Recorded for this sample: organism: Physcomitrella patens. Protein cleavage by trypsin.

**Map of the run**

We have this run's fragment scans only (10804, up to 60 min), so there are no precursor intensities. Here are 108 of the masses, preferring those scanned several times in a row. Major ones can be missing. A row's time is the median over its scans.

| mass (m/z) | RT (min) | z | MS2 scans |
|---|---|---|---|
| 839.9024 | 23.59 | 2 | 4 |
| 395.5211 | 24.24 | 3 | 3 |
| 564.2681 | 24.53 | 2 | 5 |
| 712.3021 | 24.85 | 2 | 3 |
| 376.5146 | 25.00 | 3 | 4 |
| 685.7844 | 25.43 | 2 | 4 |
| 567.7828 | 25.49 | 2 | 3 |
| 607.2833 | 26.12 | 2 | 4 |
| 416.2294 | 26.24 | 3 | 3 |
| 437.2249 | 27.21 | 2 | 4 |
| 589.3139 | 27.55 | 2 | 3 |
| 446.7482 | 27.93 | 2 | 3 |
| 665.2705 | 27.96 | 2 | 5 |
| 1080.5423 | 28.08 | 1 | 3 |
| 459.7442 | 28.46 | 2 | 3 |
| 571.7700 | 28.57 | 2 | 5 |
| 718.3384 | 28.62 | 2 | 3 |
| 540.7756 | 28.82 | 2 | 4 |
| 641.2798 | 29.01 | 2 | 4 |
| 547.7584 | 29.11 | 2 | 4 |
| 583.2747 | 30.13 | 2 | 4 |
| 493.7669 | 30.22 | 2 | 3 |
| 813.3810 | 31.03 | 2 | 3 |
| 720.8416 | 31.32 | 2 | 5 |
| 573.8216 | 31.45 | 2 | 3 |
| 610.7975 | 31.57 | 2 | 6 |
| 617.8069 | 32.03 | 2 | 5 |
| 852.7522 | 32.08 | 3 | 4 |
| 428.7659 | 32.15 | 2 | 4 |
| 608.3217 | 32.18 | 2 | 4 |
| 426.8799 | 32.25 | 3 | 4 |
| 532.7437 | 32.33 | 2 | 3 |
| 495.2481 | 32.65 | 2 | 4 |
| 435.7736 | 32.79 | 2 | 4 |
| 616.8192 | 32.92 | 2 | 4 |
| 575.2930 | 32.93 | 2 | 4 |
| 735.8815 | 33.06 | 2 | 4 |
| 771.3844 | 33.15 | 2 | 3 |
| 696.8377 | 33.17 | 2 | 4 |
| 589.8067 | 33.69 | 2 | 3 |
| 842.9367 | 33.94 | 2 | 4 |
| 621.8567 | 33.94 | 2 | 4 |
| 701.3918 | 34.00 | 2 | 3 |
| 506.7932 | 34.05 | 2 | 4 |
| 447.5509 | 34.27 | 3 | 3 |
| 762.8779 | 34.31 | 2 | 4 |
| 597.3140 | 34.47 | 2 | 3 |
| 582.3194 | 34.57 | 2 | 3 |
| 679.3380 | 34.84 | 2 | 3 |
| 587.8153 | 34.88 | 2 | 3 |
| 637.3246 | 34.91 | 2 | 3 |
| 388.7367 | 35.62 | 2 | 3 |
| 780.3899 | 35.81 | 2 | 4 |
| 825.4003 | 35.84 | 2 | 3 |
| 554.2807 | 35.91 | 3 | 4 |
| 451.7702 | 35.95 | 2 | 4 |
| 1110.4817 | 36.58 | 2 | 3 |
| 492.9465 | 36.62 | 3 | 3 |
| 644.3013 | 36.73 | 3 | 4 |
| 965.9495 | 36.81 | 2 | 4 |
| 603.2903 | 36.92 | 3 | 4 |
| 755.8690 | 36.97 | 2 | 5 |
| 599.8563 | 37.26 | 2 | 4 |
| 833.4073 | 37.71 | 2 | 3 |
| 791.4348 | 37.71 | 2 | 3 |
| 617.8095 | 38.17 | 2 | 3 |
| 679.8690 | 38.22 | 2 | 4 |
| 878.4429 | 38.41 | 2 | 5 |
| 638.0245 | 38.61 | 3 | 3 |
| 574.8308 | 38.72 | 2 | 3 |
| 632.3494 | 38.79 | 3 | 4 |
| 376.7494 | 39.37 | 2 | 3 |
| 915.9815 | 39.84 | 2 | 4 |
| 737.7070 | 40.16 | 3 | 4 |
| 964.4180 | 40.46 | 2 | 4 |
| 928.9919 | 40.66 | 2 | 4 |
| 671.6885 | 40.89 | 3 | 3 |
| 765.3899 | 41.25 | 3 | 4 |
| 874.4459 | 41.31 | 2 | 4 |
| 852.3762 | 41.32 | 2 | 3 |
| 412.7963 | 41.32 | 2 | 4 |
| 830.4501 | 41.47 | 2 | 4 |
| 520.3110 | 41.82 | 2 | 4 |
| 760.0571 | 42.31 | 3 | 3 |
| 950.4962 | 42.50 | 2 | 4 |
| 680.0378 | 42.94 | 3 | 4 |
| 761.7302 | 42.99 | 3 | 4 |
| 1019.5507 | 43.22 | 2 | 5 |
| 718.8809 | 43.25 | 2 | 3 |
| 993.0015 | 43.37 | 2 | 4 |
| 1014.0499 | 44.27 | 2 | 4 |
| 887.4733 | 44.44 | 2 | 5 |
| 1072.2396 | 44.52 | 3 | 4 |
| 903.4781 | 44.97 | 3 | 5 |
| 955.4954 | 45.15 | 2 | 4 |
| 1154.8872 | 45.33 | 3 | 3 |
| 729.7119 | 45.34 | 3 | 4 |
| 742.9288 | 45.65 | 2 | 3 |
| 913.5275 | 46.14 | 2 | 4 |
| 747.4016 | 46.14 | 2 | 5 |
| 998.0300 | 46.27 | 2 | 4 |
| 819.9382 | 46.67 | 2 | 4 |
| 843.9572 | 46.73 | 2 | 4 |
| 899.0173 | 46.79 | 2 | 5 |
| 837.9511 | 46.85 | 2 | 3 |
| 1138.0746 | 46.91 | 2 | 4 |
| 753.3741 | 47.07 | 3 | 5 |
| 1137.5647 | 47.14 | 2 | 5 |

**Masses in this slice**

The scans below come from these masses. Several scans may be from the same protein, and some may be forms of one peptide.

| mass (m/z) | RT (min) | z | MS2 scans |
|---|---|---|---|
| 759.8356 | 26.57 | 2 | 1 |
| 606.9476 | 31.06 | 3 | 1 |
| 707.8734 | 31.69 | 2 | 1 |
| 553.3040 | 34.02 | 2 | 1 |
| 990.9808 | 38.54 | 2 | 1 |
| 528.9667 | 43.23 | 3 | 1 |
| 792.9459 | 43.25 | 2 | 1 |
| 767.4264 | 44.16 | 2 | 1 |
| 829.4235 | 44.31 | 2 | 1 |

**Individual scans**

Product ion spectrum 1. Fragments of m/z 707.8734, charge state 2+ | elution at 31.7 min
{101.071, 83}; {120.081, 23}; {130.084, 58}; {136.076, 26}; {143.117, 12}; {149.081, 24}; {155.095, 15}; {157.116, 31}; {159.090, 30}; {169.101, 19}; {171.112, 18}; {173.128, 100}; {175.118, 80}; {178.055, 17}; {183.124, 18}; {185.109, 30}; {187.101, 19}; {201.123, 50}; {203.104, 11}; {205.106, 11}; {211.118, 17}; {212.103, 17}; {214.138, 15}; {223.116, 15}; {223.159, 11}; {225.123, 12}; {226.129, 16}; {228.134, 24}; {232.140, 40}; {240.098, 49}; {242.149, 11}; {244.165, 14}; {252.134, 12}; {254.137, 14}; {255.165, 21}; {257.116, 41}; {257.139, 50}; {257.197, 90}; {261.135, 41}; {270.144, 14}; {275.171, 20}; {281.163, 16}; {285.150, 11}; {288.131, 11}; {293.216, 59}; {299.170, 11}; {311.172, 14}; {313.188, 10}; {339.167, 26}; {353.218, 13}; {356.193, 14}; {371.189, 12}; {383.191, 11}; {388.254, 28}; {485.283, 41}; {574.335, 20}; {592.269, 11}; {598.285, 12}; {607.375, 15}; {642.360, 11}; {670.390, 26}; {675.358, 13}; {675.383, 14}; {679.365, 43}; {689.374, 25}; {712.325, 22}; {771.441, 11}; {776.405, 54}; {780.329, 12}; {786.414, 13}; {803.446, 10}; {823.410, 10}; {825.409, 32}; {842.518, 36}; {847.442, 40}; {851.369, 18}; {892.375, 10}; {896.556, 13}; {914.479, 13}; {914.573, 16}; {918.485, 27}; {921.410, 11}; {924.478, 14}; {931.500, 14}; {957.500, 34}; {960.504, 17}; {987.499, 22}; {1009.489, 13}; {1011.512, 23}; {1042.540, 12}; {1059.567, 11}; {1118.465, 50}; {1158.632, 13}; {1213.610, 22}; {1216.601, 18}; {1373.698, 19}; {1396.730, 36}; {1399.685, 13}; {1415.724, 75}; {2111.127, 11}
Likeliest peptide: QQVQQQTWLQK
ID confidence: secure
Annotation: 275.171 y2 | 388.254 y3 | 574.335 y4 | 675.383 y5 | 803.446 y6 | 931.500 y7 | 1059.567 y8 | 1158.632 y9 | 356.193 b3 | 130.084 y1-NH3 | 786.414 y6-NH3 | 914.479 y7-NH3 | 1042.540 y8-NH3 | 240.098 b2-NH3 | 339.167 b3-NH3 | 823.410 b7-H2O | 1009.489 b8-H2O | 101.071 a1 | 159.090 imm W

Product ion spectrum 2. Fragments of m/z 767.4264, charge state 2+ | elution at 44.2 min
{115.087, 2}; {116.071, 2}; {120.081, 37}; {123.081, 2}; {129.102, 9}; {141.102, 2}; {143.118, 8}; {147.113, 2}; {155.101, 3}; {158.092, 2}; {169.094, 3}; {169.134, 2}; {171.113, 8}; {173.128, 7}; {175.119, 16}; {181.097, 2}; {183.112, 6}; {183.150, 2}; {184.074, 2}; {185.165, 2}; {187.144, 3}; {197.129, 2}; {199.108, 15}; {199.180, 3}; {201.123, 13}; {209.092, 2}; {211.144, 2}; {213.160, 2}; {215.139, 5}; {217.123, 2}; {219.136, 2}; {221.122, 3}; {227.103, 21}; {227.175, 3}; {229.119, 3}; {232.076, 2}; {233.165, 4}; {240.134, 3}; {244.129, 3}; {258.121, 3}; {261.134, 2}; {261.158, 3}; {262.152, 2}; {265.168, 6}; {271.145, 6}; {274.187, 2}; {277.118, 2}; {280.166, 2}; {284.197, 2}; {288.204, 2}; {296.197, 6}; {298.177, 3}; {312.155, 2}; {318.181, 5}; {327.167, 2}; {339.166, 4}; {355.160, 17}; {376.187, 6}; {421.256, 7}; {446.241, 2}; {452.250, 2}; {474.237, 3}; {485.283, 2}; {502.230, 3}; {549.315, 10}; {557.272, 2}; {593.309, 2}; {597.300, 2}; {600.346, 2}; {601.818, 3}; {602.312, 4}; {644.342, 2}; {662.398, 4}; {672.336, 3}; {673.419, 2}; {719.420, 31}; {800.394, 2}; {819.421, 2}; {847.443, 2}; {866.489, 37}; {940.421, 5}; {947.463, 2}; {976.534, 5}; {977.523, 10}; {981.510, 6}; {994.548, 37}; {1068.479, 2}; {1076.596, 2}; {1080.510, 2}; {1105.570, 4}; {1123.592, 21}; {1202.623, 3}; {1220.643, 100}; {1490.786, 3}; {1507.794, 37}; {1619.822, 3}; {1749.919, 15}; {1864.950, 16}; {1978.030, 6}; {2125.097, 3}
Likeliest peptide: LSIPEQFGLQFVR
ID confidence: secure
Annotation: 175.119 y1 | 274.187 y2 | 421.256 y3 | 549.315 y4 | 662.398 y5 | 719.420 y6 | 866.489 y7 | 994.548 y8 | 1123.592 y9 | 1220.643 y10 | 201.123 b2 | 158.092 y1-NH3 | 977.523 y8-NH3 | 1105.570 y9-H2O | 1202.623 y10-H2O | 601.818 y10-H2O++ | 602.312 y10-NH3++ | 183.112 b2-H2O | 296.197 b3-H2O | 173.128 a2 | 143.118 internal GL-CO | 171.113 internal GL | 183.150 internal IP-CO | 199.108 internal PE-CO | 209.092 internal PE-H2O | 211.144 internal IP | 227.103 internal PE | 280.166 internal SIP-H2O | 298.177 internal SIP | 318.181 internal FGL | 355.160 internal PEQ | 446.241 internal QFGL | 502.230 internal PEQF | 672.336 internal PEQFGL | 120.081 imm F

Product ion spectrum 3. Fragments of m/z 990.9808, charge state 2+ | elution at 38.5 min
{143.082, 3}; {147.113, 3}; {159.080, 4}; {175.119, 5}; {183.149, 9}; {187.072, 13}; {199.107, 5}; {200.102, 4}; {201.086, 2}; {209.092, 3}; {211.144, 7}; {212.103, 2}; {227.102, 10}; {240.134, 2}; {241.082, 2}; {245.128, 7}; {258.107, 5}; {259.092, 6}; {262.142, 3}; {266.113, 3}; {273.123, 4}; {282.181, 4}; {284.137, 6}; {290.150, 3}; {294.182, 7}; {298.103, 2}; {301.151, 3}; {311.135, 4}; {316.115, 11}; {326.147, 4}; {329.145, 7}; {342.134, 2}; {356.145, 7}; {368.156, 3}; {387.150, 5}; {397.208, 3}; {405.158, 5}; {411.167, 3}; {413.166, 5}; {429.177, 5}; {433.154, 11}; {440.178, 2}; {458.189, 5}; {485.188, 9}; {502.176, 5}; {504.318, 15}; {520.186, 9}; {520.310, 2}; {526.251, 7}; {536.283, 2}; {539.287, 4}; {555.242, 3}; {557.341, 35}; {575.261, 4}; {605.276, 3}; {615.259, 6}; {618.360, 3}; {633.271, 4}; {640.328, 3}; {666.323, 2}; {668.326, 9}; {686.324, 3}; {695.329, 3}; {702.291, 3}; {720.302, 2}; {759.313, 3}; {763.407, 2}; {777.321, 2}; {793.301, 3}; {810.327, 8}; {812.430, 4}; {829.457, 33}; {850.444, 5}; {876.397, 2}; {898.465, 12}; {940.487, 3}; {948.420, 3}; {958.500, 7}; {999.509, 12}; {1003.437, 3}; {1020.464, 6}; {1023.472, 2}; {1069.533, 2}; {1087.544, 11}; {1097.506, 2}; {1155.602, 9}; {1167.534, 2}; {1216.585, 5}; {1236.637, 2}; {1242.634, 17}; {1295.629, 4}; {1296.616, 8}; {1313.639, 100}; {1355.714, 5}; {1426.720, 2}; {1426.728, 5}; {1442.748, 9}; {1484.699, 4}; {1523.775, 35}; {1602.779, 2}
Likeliest peptide: AAGEEPLPEEEPNNPIFK
ID confidence: secure
Annotation: 147.113 y1 | 294.182 y2 | 504.318 y4 | 618.360 y5 | 829.457 y7 | 958.500 y8 | 1087.544 y9 | 1216.585 y10 | 1313.639 y11 | 1426.720 y12 | 1523.775 y13 | 143.082 b2 | 200.102 b3 | 329.145 b4 | 458.189 b5 | 555.242 b6 | 668.326 b7 | 1023.472 b10 | 812.430 y7-NH3 | 940.487 y8-H2O | 1069.533 y9-H2O | 1295.629 y11-H2O | 1296.616 y11-NH3 | 311.135 b4-H2O | 440.178 b5-H2O | 301.151 a4 | 640.328 a7 | 183.149 internal PL-CO | 187.072 internal GE | 199.107 internal EP-CO | 209.092 internal EP-H2O | 211.144 internal PL | 212.103 internal PN | 227.102 internal EP | 241.082 internal EE-H2O | 258.107 internal AGE | 259.092 internal EE | 298.103 internal GEE-H2O | 316.115 internal GEE | 326.147 internal PNN | 356.145 internal EEP | 387.150 internal AGEE | 413.166 internal GEEP | 485.188 internal PEEE | 536.283 internal PNNPI | 695.329 internal PLPEEE

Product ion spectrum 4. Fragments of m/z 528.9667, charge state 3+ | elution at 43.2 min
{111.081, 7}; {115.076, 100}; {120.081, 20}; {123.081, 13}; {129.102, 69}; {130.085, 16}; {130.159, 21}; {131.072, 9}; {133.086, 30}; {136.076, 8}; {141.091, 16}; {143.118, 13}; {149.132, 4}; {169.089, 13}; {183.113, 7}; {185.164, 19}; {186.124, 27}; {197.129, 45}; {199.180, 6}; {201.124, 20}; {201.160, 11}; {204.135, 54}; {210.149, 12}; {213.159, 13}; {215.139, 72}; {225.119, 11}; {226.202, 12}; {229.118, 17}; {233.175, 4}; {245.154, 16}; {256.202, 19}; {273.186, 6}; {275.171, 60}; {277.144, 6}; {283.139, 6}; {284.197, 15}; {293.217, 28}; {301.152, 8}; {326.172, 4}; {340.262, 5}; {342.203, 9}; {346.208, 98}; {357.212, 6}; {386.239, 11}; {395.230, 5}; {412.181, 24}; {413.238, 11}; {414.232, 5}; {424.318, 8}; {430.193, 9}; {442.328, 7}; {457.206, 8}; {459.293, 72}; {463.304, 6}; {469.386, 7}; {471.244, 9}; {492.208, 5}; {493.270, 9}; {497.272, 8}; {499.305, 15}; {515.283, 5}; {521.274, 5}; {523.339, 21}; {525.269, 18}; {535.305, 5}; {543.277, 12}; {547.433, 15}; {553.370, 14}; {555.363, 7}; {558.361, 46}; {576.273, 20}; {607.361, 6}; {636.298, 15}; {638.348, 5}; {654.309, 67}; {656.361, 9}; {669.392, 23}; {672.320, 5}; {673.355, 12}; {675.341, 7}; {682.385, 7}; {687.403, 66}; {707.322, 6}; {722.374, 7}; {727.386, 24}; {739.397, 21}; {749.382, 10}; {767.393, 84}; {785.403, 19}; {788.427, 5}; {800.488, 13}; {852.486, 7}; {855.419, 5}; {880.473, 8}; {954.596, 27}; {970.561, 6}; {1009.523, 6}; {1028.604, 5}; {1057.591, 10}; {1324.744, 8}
Likeliest peptide: ELEGKDILEVIAAGK
ID confidence: secure
Annotation: 204.135 y2 | 275.171 y3 | 346.208 y4 | 459.293 y5 | 558.361 y6 | 687.403 y7 | 800.488 y8 | 1028.604 y10 | 607.361 y12++ | 672.320 b6 | 785.403 b7 | 129.102 y1-H2O | 130.085 y1-NH3 | 186.124 y2-H2O | 669.392 y7-H2O | 1324.744 y13-H2O | 654.309 b6-H2O | 767.393 b7-H2O | 880.473 b8-H2O | 1009.523 b9-H2O | 215.139 a2 | 185.164 internal VI-CO | 201.124 internal DI-CO | 213.159 internal VI | 229.118 internal DI | 284.197 internal VIA | 301.152 internal GKD | 342.203 internal DIL | 357.212 internal KDI | 413.238 internal EVIA | 414.232 internal GKDI | 430.193 internal EGKD | 471.244 internal DILE

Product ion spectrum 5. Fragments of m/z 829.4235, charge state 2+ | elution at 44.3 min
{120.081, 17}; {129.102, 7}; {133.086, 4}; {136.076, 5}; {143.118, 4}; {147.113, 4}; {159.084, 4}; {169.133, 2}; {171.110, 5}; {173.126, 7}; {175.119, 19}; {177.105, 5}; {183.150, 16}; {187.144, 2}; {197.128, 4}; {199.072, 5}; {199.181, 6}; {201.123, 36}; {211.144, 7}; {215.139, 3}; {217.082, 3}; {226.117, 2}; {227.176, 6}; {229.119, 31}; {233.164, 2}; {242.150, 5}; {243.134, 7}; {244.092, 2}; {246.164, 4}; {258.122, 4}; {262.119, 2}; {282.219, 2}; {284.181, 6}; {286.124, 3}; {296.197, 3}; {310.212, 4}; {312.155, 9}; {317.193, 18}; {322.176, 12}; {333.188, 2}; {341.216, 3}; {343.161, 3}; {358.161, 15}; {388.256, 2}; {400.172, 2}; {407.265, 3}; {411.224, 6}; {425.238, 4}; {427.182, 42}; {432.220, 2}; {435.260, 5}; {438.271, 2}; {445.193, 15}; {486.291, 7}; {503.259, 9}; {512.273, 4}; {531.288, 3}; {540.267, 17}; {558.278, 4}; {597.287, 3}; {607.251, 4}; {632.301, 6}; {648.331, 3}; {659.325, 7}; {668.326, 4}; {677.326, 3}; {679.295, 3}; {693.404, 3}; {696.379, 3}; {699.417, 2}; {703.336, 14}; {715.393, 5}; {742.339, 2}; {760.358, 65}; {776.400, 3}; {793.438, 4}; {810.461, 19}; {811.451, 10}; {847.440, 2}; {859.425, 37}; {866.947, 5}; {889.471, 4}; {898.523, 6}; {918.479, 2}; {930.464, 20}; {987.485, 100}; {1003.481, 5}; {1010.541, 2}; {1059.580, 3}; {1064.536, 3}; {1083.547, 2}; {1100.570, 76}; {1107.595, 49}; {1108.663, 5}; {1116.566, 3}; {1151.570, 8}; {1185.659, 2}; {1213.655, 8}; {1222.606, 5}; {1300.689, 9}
Likeliest peptide: DIESILGAVGAEADAAR
ID confidence: secure
Annotation: 175.119 y1 | 317.193 y3 | 432.220 y4 | 503.259 y5 | 632.301 y6 | 703.336 y7 | 760.358 y8 | 859.425 y9 | 930.464 y10 | 987.485 y11 | 1100.570 y12 | 1213.655 y13 | 1300.689 y14 | 229.119 b2 | 358.161 b3 | 445.193 b4 | 558.278 b5 | 1083.547 y12-NH3 | 427.182 b4-H2O | 540.267 b5-H2O | 201.123 a2 | 199.072 internal ES-H2O | 199.181 internal IL-CO | 215.139 internal IE-CO | 217.082 internal ES | 227.176 internal IL | 242.150 internal LGA | 243.134 internal IE | 341.216 internal LGAV

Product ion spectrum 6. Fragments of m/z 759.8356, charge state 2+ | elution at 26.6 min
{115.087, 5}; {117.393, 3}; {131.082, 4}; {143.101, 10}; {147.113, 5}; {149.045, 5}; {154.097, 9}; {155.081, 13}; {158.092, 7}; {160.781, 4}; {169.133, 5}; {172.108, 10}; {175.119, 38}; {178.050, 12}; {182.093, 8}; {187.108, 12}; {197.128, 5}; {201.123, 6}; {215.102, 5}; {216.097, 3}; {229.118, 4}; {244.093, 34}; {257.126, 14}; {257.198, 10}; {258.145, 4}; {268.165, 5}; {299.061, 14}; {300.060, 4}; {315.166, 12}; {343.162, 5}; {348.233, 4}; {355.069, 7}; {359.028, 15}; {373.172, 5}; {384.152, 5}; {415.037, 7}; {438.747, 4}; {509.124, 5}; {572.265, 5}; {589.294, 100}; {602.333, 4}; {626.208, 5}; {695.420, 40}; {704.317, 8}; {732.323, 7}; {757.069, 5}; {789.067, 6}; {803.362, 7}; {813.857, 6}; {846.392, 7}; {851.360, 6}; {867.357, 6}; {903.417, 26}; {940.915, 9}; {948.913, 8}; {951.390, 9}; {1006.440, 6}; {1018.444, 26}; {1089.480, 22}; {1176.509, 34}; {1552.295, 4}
Likeliest peptide: GADVSADGAADPTSER
ID confidence: secure
Annotation: 175.119 y1 | 589.294 y5 | 704.317 y6 | 846.392 y8 | 903.417 y9 | 1018.444 y10 | 1089.480 y11 | 1176.509 y12 | 244.093 b3 | 343.162 b4 | 158.092 y1-NH3 | 572.265 y5-NH3 | 216.097 a3 | 315.166 a4 | 187.108 internal VS | 215.102 internal DV | 258.145 internal VSA | 373.172 internal ADVS

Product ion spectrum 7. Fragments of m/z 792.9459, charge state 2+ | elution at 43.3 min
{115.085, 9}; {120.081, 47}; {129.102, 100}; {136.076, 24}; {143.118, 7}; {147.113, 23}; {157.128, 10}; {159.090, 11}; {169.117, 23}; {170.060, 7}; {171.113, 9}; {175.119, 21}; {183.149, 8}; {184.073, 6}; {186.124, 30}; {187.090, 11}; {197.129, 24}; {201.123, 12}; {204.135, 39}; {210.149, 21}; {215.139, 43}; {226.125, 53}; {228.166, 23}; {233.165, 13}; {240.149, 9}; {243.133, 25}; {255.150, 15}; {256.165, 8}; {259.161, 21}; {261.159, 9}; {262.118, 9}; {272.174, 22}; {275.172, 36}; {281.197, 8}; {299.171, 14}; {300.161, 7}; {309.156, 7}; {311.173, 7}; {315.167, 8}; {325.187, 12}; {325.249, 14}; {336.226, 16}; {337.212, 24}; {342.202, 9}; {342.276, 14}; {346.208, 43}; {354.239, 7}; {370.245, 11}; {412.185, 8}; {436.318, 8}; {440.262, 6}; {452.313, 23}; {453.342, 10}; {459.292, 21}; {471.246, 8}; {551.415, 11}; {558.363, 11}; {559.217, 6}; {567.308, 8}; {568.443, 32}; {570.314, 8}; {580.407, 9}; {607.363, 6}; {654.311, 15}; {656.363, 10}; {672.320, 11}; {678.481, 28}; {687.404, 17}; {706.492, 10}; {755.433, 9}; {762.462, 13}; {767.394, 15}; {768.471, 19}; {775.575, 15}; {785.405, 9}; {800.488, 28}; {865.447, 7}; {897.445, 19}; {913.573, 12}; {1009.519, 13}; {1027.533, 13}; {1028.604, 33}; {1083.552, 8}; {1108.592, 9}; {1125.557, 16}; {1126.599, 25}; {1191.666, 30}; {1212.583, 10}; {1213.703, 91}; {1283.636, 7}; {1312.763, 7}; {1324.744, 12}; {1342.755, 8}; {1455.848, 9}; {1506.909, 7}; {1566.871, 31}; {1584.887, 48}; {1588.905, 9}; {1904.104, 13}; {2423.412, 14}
Same neutral mass as scan 4, at another charge and at about the same time. Recurring here: scan 4's y3, y4, y5, y6, y7, y8, y10 and y12++.
Likeliest peptide: ELEGKDILEVIAAGK
ID confidence: secure
Annotation: 147.113 y1 | 204.135 y2 | 275.172 y3 | 346.208 y4 | 459.292 y5 | 558.363 y6 | 687.404 y7 | 800.488 y8 | 913.573 y9 | 1028.604 y10 | 607.363 y12++ | 1342.755 y13 | 1455.848 y14 | 243.133 b2 | 672.320 b6 | 785.405 b7 | 1027.533 b9 | 1126.599 b10 | 129.102 y1-H2O | 186.124 y2-H2O | 1324.744 y13-H2O | 654.311 b6-H2O | 767.394 b7-H2O | 1009.519 b9-H2O | 1108.592 b10-H2O | 215.139 a2 | 1584.887 parent | 256.165 internal IAA | 315.167 internal EGK | 342.202 internal DIL | 471.246 internal DILE

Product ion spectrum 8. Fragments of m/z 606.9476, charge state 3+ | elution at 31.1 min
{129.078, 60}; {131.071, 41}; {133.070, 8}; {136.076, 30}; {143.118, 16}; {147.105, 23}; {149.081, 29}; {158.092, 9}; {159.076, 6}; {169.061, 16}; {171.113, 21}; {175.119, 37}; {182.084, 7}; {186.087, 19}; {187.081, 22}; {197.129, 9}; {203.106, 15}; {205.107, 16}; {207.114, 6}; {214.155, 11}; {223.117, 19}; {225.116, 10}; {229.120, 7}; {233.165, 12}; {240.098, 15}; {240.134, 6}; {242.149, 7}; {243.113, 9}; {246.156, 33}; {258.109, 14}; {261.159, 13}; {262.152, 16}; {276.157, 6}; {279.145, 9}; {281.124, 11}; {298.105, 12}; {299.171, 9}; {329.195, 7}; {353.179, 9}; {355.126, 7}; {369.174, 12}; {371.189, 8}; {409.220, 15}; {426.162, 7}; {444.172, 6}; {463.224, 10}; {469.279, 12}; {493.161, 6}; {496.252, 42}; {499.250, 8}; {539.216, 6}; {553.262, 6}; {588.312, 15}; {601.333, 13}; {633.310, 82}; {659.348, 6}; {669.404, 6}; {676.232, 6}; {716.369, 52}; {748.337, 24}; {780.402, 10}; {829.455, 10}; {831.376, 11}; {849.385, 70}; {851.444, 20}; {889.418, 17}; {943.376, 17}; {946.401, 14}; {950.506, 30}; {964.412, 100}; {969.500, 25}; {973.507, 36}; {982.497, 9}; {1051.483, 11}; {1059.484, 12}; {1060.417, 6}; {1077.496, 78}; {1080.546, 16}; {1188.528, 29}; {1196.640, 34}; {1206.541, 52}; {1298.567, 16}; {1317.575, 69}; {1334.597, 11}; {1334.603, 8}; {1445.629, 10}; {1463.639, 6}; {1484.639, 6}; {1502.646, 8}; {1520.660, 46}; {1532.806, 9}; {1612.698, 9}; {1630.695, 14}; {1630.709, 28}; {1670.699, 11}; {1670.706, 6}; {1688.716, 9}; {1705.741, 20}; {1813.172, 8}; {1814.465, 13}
Likeliest peptide: LGQGEQELDTDHSFSR
ID confidence: secure
Annotation: 175.119 y1 | 262.152 y2 | 409.220 y3 | 496.252 y4 | 633.310 y5 | 748.337 y6 | 849.385 y7 | 964.412 y8 | 1077.496 y9 | 1206.541 y10 | 1334.597 y11 | 1463.639 y12 | 1520.660 y13 | 1705.741 y15 | 171.113 b2 | 299.171 b3 | 158.092 y1-NH3 | 831.376 y7-H2O | 946.401 y8-H2O | 1059.484 y9-H2O | 1188.528 y10-H2O | 1317.575 y11-NH3 | 1445.629 y12-H2O | 1502.646 y13-H2O | 1630.709 y14-H2O | 1688.716 y15-NH3 | 143.118 a2 | 186.087 internal GQ | 229.120 internal LD | 240.098 internal EQ-H2O | 258.109 internal EQ | 444.172 internal GEQE

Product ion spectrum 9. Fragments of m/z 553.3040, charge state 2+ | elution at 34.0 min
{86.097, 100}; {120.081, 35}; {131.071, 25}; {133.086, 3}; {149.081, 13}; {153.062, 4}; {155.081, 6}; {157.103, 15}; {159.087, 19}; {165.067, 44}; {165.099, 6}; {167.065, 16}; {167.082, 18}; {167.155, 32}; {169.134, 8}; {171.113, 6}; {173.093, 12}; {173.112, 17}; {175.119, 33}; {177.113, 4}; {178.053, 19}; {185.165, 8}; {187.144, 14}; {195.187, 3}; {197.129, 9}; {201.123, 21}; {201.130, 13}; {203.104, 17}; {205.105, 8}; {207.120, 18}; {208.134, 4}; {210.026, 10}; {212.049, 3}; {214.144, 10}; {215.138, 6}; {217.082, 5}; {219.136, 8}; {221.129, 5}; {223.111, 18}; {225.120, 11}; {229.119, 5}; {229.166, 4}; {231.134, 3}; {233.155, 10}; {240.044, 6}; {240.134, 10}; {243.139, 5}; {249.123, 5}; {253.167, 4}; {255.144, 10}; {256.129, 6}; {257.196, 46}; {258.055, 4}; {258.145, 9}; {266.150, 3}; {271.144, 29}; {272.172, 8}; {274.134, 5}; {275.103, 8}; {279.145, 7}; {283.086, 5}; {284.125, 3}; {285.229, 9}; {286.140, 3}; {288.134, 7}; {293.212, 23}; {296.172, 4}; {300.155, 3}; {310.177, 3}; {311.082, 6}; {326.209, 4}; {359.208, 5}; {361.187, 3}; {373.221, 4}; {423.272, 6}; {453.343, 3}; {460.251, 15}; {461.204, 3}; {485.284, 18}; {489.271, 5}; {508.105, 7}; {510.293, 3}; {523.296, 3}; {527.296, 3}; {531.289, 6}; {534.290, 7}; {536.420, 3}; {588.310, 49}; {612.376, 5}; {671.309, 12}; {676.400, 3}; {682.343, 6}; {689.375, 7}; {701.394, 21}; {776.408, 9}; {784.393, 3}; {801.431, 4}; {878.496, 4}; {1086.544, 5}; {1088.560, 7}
Likeliest peptide: VGTFLGASTPR
ID confidence: secure
Annotation: 175.119 y1 | 272.172 y2 | 373.221 y3 | 460.251 y4 | 531.289 y5 | 266.150 y5++ | 588.310 y6 | 701.394 y7 | 258.145 b3 | 255.144 y2-NH3 | 240.134 b3-H2O | 286.140 internal STP | 86.097 imm L/I | 120.081 imm F

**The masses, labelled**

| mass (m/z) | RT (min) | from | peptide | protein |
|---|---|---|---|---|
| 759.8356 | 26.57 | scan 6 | GADVSADGAADPTSER | Intron-binding protein aquarius (A0A2K1IRD9) |
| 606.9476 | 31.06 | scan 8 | LGQGEQELDTDHSFSR | Intron-binding protein aquarius (A0A2K1IRD9) |
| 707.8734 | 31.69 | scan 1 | QQVQQQTWLQK | Eukaryotic translation initiation factor 3 subunit H (A0A7I4CZP8) |
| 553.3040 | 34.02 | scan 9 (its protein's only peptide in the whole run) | VGTFLGASTPR | isochorismate synthase (A0A2K1K2R2) (rests on one peptide) |
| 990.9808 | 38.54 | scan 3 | AAGEEPLPEEEPNNPIFK | Eukaryotic translation initiation factor 3 subunit H (A0A7I4CZP8) |
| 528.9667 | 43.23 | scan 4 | ELEGKDILEVIAAGK | Uncharacterized protein (A9RV72) |
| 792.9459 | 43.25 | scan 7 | ELEGKDILEVIAAGK | Uncharacterized protein (A9RV72) |
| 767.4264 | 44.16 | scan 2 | LSIPEQFGLQFVR | Intron-binding protein aquarius (A0A2K1IRD9) |
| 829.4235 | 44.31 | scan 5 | DIESILGAVGAEADAAR | Uncharacterized protein (A9RV72) |

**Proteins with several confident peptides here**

- Scans 1 and 3: 2 peptides of Eukaryotic translation initiation factor 3 subunit H (LOC112277620, A0A7I4CZP8, Physcomitrium patens). These scans cover residues 282-292 and 302-319 of its 363 residues.
- Scans 2, 6 and 8: 3 peptides of Intron-binding protein aquarius (LOC112274104, A0A2K1IRD9, Physcomitrium patens). These scans cover residues 582-594, 778-793 and 898-913 of its 1396 residues.
- Scans 4, 5 and 7: 2 peptides of Uncharacterized protein (LOC112276378, A9RV72, Physcomitrium patens). These scans cover residues 22-38 and 45-59 of its 114 residues.